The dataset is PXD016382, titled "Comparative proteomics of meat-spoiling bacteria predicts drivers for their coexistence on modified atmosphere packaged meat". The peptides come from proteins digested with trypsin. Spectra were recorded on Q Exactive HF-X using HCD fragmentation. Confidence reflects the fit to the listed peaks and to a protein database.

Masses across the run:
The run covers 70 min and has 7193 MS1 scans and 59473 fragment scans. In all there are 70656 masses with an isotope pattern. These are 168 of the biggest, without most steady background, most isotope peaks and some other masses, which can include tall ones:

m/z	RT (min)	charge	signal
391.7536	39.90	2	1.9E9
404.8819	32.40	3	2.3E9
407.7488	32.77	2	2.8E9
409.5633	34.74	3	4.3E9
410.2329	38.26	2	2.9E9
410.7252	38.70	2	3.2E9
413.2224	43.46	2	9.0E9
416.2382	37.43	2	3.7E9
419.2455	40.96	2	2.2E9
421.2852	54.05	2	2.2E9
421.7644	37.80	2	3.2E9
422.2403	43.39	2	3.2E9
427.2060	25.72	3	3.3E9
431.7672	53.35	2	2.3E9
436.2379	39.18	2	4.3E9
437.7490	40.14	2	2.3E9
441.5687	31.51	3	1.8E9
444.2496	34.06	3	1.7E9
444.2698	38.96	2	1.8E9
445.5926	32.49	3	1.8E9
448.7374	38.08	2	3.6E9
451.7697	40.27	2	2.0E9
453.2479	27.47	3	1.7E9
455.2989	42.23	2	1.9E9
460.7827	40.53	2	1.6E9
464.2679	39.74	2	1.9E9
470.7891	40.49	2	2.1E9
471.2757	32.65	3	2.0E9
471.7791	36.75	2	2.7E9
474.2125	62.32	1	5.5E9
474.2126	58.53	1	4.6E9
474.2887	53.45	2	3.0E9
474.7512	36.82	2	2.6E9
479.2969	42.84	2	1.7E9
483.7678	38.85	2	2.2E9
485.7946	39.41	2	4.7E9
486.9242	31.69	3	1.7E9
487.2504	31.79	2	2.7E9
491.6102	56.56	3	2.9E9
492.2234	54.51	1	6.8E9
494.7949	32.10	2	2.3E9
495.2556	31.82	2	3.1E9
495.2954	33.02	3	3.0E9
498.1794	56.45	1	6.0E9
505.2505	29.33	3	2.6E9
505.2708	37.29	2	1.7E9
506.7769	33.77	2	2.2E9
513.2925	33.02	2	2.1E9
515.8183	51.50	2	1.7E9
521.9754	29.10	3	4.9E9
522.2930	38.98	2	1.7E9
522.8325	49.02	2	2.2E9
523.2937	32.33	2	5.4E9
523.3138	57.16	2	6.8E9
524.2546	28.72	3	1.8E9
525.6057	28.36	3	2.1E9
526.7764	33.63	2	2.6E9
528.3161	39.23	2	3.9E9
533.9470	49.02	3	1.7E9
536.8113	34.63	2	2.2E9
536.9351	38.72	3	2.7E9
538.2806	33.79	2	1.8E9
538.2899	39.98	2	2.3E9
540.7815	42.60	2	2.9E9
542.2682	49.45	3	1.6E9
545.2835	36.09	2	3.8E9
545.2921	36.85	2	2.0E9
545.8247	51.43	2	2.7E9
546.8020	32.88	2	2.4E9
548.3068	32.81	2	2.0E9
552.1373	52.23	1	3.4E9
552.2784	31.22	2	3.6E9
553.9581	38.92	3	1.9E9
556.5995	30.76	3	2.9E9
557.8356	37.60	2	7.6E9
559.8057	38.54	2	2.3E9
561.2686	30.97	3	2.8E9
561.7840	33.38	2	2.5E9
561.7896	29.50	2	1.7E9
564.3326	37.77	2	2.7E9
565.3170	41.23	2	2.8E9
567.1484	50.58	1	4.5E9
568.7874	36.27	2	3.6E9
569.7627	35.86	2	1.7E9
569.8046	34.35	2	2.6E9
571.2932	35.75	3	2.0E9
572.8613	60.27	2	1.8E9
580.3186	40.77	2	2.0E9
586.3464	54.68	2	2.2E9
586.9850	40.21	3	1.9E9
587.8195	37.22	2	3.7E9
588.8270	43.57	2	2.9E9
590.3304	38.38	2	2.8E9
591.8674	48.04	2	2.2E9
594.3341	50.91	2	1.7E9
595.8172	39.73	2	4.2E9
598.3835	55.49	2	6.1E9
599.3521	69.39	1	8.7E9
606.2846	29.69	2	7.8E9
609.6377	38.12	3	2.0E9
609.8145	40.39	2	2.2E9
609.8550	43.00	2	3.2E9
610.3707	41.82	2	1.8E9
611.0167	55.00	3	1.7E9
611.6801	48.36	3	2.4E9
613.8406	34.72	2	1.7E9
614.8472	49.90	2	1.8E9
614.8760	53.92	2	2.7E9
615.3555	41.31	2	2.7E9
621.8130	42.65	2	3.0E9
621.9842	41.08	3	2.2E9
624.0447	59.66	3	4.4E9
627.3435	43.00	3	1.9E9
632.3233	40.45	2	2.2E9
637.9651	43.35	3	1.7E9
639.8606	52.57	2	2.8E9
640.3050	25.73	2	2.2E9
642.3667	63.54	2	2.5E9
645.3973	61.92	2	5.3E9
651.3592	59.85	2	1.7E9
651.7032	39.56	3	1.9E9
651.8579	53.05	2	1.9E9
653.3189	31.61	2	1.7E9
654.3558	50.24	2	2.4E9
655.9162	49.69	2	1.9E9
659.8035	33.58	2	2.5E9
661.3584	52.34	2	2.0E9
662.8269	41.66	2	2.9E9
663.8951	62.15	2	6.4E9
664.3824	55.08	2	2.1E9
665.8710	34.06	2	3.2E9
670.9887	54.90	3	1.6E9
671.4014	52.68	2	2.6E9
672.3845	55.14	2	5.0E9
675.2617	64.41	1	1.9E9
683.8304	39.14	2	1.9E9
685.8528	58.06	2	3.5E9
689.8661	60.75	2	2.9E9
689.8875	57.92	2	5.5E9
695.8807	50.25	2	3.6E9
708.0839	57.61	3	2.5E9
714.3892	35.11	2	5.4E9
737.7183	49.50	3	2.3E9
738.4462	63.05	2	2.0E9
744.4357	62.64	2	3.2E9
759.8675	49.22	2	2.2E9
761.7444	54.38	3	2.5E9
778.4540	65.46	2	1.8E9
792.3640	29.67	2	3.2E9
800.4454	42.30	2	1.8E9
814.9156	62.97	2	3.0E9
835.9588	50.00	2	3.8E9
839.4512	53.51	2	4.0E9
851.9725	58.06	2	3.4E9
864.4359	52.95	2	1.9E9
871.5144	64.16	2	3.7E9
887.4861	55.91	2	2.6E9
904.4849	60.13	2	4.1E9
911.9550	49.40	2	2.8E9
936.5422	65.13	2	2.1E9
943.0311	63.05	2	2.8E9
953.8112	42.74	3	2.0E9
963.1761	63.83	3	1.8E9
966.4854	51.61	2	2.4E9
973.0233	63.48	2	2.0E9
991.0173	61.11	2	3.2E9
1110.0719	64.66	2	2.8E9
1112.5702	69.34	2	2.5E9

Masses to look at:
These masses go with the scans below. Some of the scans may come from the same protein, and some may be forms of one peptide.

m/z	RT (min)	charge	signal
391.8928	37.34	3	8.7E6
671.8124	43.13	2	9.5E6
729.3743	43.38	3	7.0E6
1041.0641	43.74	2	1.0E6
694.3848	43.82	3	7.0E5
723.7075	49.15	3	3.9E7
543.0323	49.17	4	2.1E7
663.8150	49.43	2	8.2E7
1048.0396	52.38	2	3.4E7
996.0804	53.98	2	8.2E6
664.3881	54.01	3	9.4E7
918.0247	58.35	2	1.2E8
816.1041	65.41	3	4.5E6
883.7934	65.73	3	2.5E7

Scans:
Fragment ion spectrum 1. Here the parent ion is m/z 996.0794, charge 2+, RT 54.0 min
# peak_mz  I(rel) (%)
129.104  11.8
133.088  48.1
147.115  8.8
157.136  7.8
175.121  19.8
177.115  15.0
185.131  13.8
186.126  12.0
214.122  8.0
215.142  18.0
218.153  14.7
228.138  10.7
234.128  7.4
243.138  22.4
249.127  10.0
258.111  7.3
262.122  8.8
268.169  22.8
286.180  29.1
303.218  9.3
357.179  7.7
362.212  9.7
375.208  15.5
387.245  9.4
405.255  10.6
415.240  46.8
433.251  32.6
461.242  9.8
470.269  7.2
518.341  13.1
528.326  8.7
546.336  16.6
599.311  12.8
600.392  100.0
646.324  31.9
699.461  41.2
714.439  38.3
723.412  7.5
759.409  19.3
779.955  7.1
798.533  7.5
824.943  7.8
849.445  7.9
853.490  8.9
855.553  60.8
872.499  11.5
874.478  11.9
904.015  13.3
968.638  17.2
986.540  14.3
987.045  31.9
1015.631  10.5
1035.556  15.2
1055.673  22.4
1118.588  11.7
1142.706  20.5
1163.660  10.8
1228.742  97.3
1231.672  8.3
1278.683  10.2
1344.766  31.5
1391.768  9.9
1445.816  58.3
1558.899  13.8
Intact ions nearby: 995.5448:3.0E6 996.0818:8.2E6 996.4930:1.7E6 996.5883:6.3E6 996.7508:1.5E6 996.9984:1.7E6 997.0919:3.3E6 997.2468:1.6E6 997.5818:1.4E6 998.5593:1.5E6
Explained peaks: 175.121 is y1, 303.218 is y2, 600.392 is y5, 699.461 is y6, 798.533 is y7, 855.553 is y8, 968.638 is y9, 1055.673 is y10, 1142.706 is y11, 1344.766 is y13, 1445.816 is y14, 723.412 is y14^2+, 1558.899 is y15, 779.955 is y15^2+, 853.490 is y16^2+, 904.015 is y17^2+, 185.131 is b2, 286.180 is b3, 433.251 is b4, 546.336 is b5, 849.445 is b8, 1391.768 is b14, 268.169 is b3-H2O, 415.240 is b4-H2O, 528.326 is b5-H2O, 1118.588 is b11-H2O, 157.136 is a2, 405.255 is a4, 518.341 is a5, 215.142 is int(LT), 249.127 is int(TF), 362.212 is int(LTF)
Proposed peptide: ALTFITDSSSIGVVPSIKR, very strong, 99%
Protein: Ribonucleoside-diphosphate reductase (nrdE, A0AAW8RBX0)

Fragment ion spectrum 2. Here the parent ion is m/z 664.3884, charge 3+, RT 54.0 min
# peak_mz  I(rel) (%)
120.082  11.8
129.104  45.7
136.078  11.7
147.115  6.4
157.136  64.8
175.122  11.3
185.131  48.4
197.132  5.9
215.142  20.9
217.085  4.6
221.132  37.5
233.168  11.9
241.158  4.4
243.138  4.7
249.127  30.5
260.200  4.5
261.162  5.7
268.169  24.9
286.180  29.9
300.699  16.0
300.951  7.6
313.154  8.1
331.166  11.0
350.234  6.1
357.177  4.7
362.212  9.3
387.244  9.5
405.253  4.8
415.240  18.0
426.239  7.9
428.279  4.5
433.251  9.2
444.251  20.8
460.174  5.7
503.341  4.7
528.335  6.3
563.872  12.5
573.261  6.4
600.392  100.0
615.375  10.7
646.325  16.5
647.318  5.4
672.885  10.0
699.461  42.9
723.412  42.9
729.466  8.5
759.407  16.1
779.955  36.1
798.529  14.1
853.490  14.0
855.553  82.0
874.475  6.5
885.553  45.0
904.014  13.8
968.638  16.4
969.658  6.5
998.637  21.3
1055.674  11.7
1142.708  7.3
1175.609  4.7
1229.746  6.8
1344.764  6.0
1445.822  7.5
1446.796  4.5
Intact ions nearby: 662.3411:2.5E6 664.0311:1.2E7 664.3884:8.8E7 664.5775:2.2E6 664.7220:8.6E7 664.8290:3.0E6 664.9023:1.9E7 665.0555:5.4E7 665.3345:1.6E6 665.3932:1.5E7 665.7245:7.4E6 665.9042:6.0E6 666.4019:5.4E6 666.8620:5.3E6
Same neutral mass as scan 1, at another charge and at about the same time. Recurring here: that scan's y10, y11, y13, y14, y14^2+, y15^2+, y16^2+ and y17^2+.
Explained peaks: 175.122 is y1, 503.341 is y4, 600.392 is y5, 300.699 is y5^2+, 699.461 is y6, 350.234 is y6^2+, 798.529 is y7, 855.553 is y8, 428.279 is y8^2+, 968.638 is y9, 1055.674 is y10, 528.335 is y10^2+, 1142.708 is y11, 1229.746 is y12, 615.375 is y12^2+, 1344.764 is y13, 672.885 is y13^2+, 1445.822 is y14, 723.412 is y14^2+, 779.955 is y15^2+, 853.490 is y16^2+, 904.014 is y17^2+, 185.131 is b2, 286.180 is b3, 433.251 is b4, 268.169 is b3-H2O, 415.240 is b4-H2O, 1175.609 is b12-H2O, 157.136 is a2, 405.253 is a4, 197.132 is int(VP), 215.142 is int(LT), 217.085 is int(TD), 221.132 is int(TF-CO), 233.168 is int(FI-CO), 249.127 is int(TF), 261.162 is int(FI), 362.212 is int(LTF), 120.082 is imm F
Proposed peptide: ALTFITDSSSIGVVPSIKR, very strong, 99%
Protein: Ribonucleoside-diphosphate reductase (nrdE, A0AAW8RBX0)

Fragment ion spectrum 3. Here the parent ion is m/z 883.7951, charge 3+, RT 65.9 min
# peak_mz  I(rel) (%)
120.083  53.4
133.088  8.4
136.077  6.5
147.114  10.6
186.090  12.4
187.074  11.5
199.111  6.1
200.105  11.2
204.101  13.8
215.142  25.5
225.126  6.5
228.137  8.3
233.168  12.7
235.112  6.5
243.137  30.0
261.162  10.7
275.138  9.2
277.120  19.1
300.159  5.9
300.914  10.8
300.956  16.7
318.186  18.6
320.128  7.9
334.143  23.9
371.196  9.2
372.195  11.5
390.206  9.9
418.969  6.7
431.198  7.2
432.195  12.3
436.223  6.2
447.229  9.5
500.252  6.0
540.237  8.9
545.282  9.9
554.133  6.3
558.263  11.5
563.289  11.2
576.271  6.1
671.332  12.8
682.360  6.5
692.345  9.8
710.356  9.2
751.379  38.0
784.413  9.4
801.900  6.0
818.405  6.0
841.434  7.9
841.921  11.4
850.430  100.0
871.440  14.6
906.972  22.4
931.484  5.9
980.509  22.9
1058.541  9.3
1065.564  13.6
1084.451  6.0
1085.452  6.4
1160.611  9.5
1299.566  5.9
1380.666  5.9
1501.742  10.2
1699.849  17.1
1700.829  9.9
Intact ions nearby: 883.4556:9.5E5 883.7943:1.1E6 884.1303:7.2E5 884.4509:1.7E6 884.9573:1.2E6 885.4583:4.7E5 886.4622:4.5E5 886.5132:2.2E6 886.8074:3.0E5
Explained peaks: 147.114 is y1, 1160.611 is y9, 1501.742 is y12, 751.379 is y12^2+, 801.900 is y13^2+, 1699.849 is y14, 850.430 is y14^2+, 906.972 is y15^2+, 980.509 is y16^2+, 1065.564 is y18^2+, 243.137 is b2, 390.206 is b3, 576.271 is b5, 841.921 is y14-NH3^2+, 225.126 is b2-H2O, 372.195 is b3-H2O, 558.263 is b5-H2O, 215.142 is a2, 187.074 is int(EG), 199.111 is int(PT), 228.137 is int(NL), 233.168 is int(LF-CO), 261.162 is int(LF), 277.120 is int(FE), 300.159 is int(EGI), 318.186 is int(GIF), 334.143 is int(FEG), 447.229 is int(LFEG), 540.237 is int(PTPED), 120.083 is imm F
Proposed peptide: ELFEGIFIPTPEDWENLRESVK with an M+1 precursor, very strong, 99%
Protein: Ribonucleoside-diphosphate reductase (nrdE, A0AAW8RBX0)

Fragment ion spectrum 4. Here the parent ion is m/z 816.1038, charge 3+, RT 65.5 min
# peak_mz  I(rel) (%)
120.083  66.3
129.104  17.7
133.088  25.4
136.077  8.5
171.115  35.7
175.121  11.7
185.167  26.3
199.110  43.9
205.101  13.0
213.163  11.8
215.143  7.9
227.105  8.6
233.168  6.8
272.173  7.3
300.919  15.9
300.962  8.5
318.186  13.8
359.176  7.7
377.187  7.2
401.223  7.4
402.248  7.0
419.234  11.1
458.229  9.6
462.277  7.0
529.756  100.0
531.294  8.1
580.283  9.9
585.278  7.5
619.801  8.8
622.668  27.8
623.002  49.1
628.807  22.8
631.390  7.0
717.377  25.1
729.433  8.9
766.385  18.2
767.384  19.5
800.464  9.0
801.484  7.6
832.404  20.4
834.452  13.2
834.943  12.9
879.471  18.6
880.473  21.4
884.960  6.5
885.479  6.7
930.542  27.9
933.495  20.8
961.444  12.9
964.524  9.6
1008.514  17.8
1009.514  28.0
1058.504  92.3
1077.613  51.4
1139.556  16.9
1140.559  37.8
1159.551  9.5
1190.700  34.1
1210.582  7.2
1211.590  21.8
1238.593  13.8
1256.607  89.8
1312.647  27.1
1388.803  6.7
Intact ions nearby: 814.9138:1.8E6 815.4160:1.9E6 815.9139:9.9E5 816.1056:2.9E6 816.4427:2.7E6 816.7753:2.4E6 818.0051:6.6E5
Explained peaks: 175.121 is y1, 402.248 is y3, 531.294 is y4, 717.377 is y5, 832.404 is y6, 961.444 is y7, 1058.504 is y8, 529.756 is y8^2+, 1159.551 is y9, 580.283 is y9^2+, 1256.607 is y10, 628.807 is y10^2+, 631.390 is b5, 930.542 is b8, 1077.613 is b9, 1190.700 is b10, 1388.803 is b12, 1238.593 is y10-H2O, 619.801 is y10-H2O^2+, 171.115 is int(GI), 199.110 is int(PT), 227.105 is int(PE), 120.083 is imm F
Proposed peptide: IKELFEGIFIPTPEDWENLR, very strong, 99%
Protein: Ribonucleoside-diphosphate reductase (nrdE, A0AAW8RBX0)
Further peaks fit a co-eluting peptide: FGITAMEITDEVFR (2+, m/z 814.91): 205.101 is b2, 318.186 is b3, 419.234 is b4, 766.385 is y6, 879.471 is y7, 1008.514 is y8, 1139.556 is y9

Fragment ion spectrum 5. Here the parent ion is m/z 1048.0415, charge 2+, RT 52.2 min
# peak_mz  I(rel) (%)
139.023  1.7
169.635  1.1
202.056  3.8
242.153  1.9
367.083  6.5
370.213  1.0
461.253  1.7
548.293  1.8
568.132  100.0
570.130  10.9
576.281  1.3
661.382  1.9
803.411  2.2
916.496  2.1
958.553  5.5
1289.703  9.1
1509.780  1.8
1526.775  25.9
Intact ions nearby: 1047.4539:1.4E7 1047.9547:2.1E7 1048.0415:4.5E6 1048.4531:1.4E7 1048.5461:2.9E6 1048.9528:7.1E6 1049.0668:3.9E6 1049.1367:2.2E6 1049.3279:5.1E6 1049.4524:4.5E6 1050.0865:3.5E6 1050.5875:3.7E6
Explained peaks: 461.253 is y4, 576.281 is y5, 803.411 is y7, 916.496 is y8, 1289.703 is y11, 1509.780 is y13, 242.153 is b2, 370.213 is b3
Proposed peptide: LQQESGYPYIINIDTANR, strong, 90%
Protein: Ribonucleoside-diphosphate reductase (nrdE, A0AAW8RBX0)

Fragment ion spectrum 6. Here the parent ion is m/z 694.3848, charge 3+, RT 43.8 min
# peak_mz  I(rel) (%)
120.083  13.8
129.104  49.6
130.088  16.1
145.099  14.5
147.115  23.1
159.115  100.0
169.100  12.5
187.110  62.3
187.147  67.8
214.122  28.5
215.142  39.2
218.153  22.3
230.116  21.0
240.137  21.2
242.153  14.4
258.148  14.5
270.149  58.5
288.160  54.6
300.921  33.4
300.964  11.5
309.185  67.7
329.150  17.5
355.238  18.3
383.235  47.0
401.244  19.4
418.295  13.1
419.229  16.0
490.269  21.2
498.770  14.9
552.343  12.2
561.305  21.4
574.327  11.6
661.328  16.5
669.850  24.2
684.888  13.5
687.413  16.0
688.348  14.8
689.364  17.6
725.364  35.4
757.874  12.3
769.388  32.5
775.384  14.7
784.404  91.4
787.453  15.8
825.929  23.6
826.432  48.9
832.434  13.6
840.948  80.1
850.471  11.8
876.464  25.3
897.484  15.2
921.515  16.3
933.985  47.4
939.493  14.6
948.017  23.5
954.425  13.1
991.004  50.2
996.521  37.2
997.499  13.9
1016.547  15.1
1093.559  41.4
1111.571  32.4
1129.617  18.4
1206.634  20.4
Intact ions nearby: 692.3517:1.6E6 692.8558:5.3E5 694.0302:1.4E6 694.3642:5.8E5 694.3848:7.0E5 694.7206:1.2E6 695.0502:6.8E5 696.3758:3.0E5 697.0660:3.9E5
Explained peaks: 147.115 is y1, 419.229 is y4, 490.269 is y5, 561.305 is y6, 689.364 is y7, 826.432 is y8, 498.770 is y10^2+, 1111.571 is y11, 669.850 is y13^2+, 784.404 is y15^2+, 840.948 is y16^2+, 897.484 is y17^2+, 948.017 is y18^2+, 187.110 is b2, 288.160 is b3, 401.244 is b4, 129.104 is y1-H2O, 130.088 is y1-NH3, 258.148 is y2-NH3, 1093.559 is y11-H2O, 1206.634 is y12-H2O, 661.328 is y13-NH3^2+, 725.364 is y14-NH3^2+, 832.434 is y16-NH3^2+, 169.100 is b2-H2O, 270.149 is b3-H2O, 383.235 is b4-H2O, 159.115 is a2, 187.147 is int(TI-CO), 215.142 is int(TI), 230.116 is int(TQ)
Proposed peptide: SVTIITQNIDGLHQAAGSQK, strong, 90%
Protein: protein acetyllysine N-acetyltransferase (CKN69_09580, A0A7Z8CWY5)
Further peaks fit a co-eluting peptide: VNDTLGHHIGDAYLENIAK (3+, m/z 694.03): 214.122 is b2, 218.153 is y2, 329.150 is b3, 574.327 is y5, 687.413 is y6, 850.471 is y7, 921.515 is y8

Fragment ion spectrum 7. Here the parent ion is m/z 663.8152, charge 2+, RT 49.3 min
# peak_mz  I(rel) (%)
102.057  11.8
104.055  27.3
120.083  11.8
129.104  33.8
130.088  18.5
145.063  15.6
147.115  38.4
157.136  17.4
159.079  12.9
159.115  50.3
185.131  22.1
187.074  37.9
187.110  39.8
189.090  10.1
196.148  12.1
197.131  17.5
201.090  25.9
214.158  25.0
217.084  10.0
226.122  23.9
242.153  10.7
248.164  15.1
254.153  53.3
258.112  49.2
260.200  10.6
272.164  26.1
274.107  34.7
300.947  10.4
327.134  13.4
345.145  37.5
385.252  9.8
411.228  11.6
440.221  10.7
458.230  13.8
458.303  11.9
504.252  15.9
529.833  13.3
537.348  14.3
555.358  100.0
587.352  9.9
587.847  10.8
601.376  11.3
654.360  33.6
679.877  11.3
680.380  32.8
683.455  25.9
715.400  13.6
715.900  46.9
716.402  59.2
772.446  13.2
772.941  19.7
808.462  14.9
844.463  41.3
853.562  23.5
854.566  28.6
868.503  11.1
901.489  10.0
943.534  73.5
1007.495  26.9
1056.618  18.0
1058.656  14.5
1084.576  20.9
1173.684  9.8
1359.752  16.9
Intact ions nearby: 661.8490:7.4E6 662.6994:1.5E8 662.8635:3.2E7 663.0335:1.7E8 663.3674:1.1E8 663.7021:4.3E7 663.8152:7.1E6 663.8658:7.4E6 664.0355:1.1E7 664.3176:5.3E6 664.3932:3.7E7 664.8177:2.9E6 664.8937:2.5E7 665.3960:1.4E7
Explained peaks: 147.115 is y1, 1007.495 is y8, 504.252 is y8^2+, 189.090 is b2, 130.088 is y1-NH3, 104.055 is imm M
Proposed peptide: STMPDGLYEWK, strong, 90%
Protein: Ribonucleoside-diphosphate reductase (nrdE, A0AAW8RBX0)

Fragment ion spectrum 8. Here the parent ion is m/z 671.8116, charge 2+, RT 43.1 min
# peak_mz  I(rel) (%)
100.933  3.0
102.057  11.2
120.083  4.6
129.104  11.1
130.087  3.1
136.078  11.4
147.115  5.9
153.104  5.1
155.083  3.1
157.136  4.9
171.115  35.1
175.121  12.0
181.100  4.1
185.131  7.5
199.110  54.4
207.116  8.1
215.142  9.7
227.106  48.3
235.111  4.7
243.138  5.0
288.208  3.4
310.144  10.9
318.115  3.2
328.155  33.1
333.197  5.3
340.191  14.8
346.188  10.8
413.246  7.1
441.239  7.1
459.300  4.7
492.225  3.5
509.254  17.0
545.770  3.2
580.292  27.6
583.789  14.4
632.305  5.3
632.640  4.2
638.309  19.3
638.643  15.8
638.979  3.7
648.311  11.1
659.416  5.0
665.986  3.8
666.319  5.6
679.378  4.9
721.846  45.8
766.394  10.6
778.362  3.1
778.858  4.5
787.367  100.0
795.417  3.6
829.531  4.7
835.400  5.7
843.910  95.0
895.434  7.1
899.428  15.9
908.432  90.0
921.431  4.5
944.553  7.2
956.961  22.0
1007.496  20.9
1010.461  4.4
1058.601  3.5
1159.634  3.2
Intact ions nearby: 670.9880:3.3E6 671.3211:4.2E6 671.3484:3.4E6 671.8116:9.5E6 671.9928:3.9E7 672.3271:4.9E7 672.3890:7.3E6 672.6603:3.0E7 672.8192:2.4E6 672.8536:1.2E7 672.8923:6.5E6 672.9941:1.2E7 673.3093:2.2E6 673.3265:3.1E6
Explained peaks: 147.115 is y1, 333.197 is y2, 795.417 is y6, 1007.496 is y8, 130.087 is y1-NH3, 778.362 is y6-NH3, 318.115 is b3-H2O, 136.078 is imm Y
Proposed peptide: STM[Oxidation]PDGLYEWK, strong, 90%
Protein: Ribonucleoside-diphosphate reductase (nrdE, A0AAW8RBX0)

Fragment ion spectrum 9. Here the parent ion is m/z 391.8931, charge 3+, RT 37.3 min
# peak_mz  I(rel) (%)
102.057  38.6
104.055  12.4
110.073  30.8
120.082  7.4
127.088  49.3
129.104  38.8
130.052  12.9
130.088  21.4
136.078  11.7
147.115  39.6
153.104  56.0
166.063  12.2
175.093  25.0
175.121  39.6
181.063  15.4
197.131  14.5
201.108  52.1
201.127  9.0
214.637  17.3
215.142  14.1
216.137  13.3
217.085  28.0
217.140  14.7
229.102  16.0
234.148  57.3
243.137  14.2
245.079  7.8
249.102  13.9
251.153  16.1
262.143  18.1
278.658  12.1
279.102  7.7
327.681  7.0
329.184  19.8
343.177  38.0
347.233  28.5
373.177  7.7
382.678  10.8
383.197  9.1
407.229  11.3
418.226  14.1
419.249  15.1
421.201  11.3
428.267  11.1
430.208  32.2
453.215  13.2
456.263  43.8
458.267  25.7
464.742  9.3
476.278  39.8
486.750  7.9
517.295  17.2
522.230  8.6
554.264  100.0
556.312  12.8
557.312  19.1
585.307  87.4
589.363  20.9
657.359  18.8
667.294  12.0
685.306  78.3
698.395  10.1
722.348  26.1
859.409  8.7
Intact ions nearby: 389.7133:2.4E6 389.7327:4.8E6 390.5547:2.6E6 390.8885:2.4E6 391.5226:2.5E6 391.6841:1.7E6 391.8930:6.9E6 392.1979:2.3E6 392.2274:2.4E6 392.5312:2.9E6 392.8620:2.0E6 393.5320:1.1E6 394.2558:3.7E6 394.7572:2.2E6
Explained peaks: 147.115 is y1, 234.148 is y2, 347.233 is y3, 476.278 is y4, 589.363 is y5, 343.177 is b3, 456.263 is b4, 585.307 is b5, 698.395 is b6, 129.104 is y1-H2O, 130.088 is y1-NH3, 216.137 is y2-H2O, 458.267 is y4-H2O, 428.267 is a4, 557.312 is a5, 102.057 is imm E
Proposed peptide: ARDLEIEISK, very strong, 99%
Protein: Ribonucleoside-diphosphate reductase (nrdE, A0AAW8RBX0)

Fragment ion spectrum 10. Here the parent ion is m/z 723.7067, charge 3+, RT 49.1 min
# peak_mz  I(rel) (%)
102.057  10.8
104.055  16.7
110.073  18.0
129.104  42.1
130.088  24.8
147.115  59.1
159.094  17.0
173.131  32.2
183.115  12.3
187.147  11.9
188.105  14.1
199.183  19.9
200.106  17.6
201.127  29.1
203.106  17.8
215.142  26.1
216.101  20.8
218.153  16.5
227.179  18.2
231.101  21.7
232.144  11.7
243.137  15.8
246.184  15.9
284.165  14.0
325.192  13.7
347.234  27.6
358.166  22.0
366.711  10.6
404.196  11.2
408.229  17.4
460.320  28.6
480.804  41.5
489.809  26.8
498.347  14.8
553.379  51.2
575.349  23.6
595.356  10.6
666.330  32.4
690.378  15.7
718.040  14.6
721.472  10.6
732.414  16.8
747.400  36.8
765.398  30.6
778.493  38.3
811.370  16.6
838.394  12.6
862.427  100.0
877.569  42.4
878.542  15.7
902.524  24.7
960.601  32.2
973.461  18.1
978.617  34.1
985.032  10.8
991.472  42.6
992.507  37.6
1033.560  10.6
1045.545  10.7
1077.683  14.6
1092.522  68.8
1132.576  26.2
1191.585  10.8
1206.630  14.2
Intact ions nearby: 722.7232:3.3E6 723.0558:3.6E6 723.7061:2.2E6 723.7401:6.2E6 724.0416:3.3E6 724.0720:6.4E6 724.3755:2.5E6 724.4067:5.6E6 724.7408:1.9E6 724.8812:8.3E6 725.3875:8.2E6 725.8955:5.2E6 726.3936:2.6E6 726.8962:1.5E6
Explained peaks: 147.115 is y1, 218.153 is y2, 595.356 is y5, 732.414 is y6, 366.711 is y6^2+, 902.524 is y8, 1033.560 is y9, 129.104 is y1-H2O, 130.088 is y1-NH3, 201.127 is y2-NH3, 991.472 is b10-NH3, 102.057 is imm E, 104.055 is imm M, 110.073 is imm H
Proposed peptide: GNDEAHTIGLGAMGLHTYLAK, strong, 90%
Protein: Ribonucleoside-diphosphate reductase (nrdE, A0AAW8RBX0)

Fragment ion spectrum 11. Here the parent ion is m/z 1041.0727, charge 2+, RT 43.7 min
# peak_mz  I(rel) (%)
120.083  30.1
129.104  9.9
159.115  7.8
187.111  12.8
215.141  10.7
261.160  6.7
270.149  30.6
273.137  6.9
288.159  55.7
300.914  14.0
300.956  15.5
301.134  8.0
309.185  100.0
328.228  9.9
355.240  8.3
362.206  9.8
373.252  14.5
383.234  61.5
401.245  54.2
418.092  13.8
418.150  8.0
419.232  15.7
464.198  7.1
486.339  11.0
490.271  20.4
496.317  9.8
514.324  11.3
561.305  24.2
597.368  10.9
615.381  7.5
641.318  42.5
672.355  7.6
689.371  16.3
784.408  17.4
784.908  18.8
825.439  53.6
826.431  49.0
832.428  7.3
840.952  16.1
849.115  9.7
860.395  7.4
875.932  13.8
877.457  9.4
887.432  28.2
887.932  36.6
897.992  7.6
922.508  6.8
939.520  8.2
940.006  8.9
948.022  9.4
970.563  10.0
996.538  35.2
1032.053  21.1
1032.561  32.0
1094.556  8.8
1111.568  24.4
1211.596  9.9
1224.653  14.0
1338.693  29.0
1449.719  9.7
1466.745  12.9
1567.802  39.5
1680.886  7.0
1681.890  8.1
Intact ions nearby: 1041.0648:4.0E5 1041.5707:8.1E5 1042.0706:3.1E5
Same neutral mass as scan 6, at another charge and at about the same time. Shared peaks include that scan's y5, y6, y7, y8, y11, y15^2+, y16^2+ and y18^2+.
Explained peaks: 362.206 is y3, 419.232 is y4, 490.271 is y5, 561.305 is y6, 689.371 is y7, 826.431 is y8, 939.520 is y9, 996.538 is y10, 1111.568 is y11, 1224.653 is y12, 1338.693 is y13, 1466.745 is y14, 1567.802 is y15, 784.408 is y15^2+, 1680.886 is y16, 840.952 is y16^2+, 948.022 is y18^2+, 187.111 is b2, 288.159 is b3, 401.245 is b4, 514.324 is b5, 615.381 is b6, 970.563 is b9, 129.104 is y1-H2O, 1094.556 is y11-NH3, 1449.719 is y14-NH3, 832.428 is y16-NH3^2+, 270.149 is b3-H2O, 383.234 is b4-H2O, 496.317 is b5-H2O, 597.368 is b6-H2O, 159.115 is a2, 373.252 is a4, 486.339 is a5, 1032.053 is precursor-H2O^2+, 1032.561 is precursor-NH3^2+, 215.141 is int(TI), 328.228 is int(TII), 784.908 is y15^2+ isotope, 1681.890 is y16 isotope
Proposed peptide: SVTIITQNIDGLHQAAGSQK, very strong, 99%
Protein: protein acetyllysine N-acetyltransferase (CKN69_09580, A0A7Z8CWY5)

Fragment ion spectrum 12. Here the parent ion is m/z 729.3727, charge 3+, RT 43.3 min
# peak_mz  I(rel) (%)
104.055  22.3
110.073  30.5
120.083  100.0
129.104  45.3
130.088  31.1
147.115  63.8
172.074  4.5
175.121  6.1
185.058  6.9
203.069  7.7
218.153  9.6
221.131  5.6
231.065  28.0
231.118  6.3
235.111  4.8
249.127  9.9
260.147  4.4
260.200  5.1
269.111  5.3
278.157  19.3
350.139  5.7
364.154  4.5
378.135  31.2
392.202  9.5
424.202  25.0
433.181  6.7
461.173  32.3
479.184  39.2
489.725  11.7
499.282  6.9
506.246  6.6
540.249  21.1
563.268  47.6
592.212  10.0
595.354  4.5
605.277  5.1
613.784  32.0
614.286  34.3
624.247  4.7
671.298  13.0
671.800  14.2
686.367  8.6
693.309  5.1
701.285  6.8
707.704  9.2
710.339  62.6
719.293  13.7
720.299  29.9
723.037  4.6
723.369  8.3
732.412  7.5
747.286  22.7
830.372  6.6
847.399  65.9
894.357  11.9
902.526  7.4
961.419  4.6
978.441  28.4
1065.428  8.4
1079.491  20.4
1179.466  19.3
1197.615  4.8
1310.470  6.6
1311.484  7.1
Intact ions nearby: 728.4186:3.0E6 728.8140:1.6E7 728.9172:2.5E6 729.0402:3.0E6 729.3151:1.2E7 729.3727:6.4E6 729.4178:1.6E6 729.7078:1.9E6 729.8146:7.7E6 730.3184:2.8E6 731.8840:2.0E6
Explained peaks: 147.115 is y1, 218.153 is y2, 595.354 is y5, 732.412 is y6, 902.526 is y8, 172.074 is b2, 624.247 is b6, 129.104 is y1-H2O, 130.088 is y1-NH3, 707.704 is precursor-CH4SO^3+, 723.037 is precursor-H2O^3+, 723.369 is precursor-NH3^3+, 104.055 is imm M, 110.073 is imm H
Proposed peptide: GNDEAHTIGLGAM[Oxidation]GLHTYLAK with an M+1 precursor, strong, 85% / none of these, very weak, 15%
Protein: Ribonucleoside-diphosphate reductase (nrdE, A0AAW8RBX0)

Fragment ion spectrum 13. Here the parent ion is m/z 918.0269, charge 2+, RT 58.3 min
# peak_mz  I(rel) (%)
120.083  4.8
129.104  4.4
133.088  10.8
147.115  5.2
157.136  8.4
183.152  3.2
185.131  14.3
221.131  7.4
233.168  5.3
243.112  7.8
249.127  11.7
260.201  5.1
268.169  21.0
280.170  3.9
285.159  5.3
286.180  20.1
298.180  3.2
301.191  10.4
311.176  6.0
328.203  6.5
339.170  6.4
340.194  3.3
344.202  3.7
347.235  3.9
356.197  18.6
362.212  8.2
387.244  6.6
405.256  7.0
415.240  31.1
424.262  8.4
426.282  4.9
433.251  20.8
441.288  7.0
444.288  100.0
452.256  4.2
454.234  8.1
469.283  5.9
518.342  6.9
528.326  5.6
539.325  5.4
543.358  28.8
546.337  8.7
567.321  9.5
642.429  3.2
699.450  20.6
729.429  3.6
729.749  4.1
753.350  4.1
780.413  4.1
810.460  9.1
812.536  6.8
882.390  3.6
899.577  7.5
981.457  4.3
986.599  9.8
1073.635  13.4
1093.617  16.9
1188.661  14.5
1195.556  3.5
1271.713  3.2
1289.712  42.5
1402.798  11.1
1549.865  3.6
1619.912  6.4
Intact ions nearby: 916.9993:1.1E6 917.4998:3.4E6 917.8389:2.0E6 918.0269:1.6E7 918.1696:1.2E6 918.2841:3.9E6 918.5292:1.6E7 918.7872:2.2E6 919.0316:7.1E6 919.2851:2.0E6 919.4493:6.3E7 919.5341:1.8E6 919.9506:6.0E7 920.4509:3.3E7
Compared with scan 2, this peptide measures about 156.10 Da lighter. The peaks in common include scan 2's b2, b3 and b4. Moved by the same mass: scan 2's y4 to 347.235 (y3 here), y5 to 444.288 (y4 here), y6 to 543.358 (y5 here), y7 to 642.429 (y6 here), y8 to 699.450 (y7 here).
Explained peaks: 147.115 is y1, 260.201 is y2, 347.235 is y3, 444.288 is y4, 543.358 is y5, 642.429 is y6, 699.450 is y7, 812.536 is y8, 899.577 is y9, 986.599 is y10, 1073.635 is y11, 1188.661 is y12, 1289.712 is y13, 1402.798 is y14, 1549.865 is y15, 185.131 is b2, 286.180 is b3, 433.251 is b4, 546.337 is b5, 129.104 is y1-H2O, 1271.713 is y13-H2O, 268.169 is b3-H2O, 415.240 is b4-H2O, 528.326 is b5-H2O, 157.136 is a2, 405.256 is a4, 518.342 is a5, 221.131 is int(TF-CO), 249.127 is int(TF), 280.170 is int(PSI-H2O), 298.180 is int(PSI), 344.202 is int(LTF-H2O), 362.212 is int(LTF), 120.083 is imm F
Proposed peptide: ALTFITDSSSIGVVPSIK, very strong, 99%
Protein: Ribonucleoside-diphosphate reductase (nrdE, A0AAW8RBX0)

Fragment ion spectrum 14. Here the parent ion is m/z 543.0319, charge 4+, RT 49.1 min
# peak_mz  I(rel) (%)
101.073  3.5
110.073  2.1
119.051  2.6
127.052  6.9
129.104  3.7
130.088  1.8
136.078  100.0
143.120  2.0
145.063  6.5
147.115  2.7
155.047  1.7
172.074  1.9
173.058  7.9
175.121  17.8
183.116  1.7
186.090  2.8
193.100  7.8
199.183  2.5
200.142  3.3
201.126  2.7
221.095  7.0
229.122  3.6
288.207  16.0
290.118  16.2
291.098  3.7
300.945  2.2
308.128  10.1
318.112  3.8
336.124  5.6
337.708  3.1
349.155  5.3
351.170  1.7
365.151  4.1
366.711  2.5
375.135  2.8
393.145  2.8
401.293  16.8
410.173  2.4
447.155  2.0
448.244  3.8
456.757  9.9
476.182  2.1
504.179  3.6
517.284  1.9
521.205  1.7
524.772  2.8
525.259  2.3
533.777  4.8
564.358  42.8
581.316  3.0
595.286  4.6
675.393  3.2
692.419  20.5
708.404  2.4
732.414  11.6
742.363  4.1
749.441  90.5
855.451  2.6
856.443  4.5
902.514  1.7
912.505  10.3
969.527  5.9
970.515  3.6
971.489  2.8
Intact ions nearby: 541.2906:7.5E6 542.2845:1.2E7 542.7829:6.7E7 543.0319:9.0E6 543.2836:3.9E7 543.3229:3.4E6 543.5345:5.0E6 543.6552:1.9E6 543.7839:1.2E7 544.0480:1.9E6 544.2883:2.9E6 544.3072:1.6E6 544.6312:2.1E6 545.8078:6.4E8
The same neutral mass as scan 10, in a different charge state and at about the same time. The peaks in common include that scan's y1, y6, y6^2+ and y8.
Explained peaks: 147.115 is y1, 732.414 is y6, 366.711 is y6^2+, 902.514 is y8, 517.284 is y9^2+, 581.316 is y11^2+, 172.074 is b2, 129.104 is y1-H2O, 130.088 is y1-NH3, 200.142 is y2-H2O, 201.126 is y2-NH3, 155.047 is b2-NH3, 110.073 is imm H, 136.078 is imm Y
Proposed peptide: GNDEAHTIGLGAMGLHTYLAK, strong, 90%
Protein: Ribonucleoside-diphosphate reductase (nrdE, A0AAW8RBX0)

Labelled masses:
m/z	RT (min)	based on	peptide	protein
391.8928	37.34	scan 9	ARDLEIEISK	nrdE
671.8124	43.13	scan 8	STM[Oxidation]PDGLYEWK	nrdE
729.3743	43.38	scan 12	GNDEAHTIGLGAM[Oxidation]GLHTYLAK with an M+1 precursor	nrdE
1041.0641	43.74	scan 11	SVTIITQNIDGLHQAAGSQK	protein acetyllysine N-acetyltransferase (A0A7Z8CWY5)
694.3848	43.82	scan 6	SVTIITQNIDGLHQAAGSQK	protein acetyllysine N-acetyltransferase (A0A7Z8CWY5)
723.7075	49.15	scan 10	GNDEAHTIGLGAMGLHTYLAK	nrdE
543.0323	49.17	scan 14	GNDEAHTIGLGAMGLHTYLAK	nrdE
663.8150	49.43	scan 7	STMPDGLYEWK	nrdE
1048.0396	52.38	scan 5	LQQESGYPYIINIDTANR	nrdE
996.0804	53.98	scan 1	ALTFITDSSSIGVVPSIKR	nrdE
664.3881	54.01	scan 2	ALTFITDSSSIGVVPSIKR	nrdE
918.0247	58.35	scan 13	ALTFITDSSSIGVVPSIK	nrdE
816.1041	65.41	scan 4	IKELFEGIFIPTPEDWENLR	nrdE
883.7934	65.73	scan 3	ELFEGIFIPTPEDWENLRESVK with an M+1 precursor	nrdE

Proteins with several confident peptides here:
- Scans 1, 2, 3, 4, 5, 7, 8, 9, 10, 12, 13 and 14: 8 peptides of Ribonucleoside-diphosphate reductase (nrdE, A0AAW8RBX0). These scans cover residues 345-372, 439-478, 547-570 and 665-675 of its 723 residues.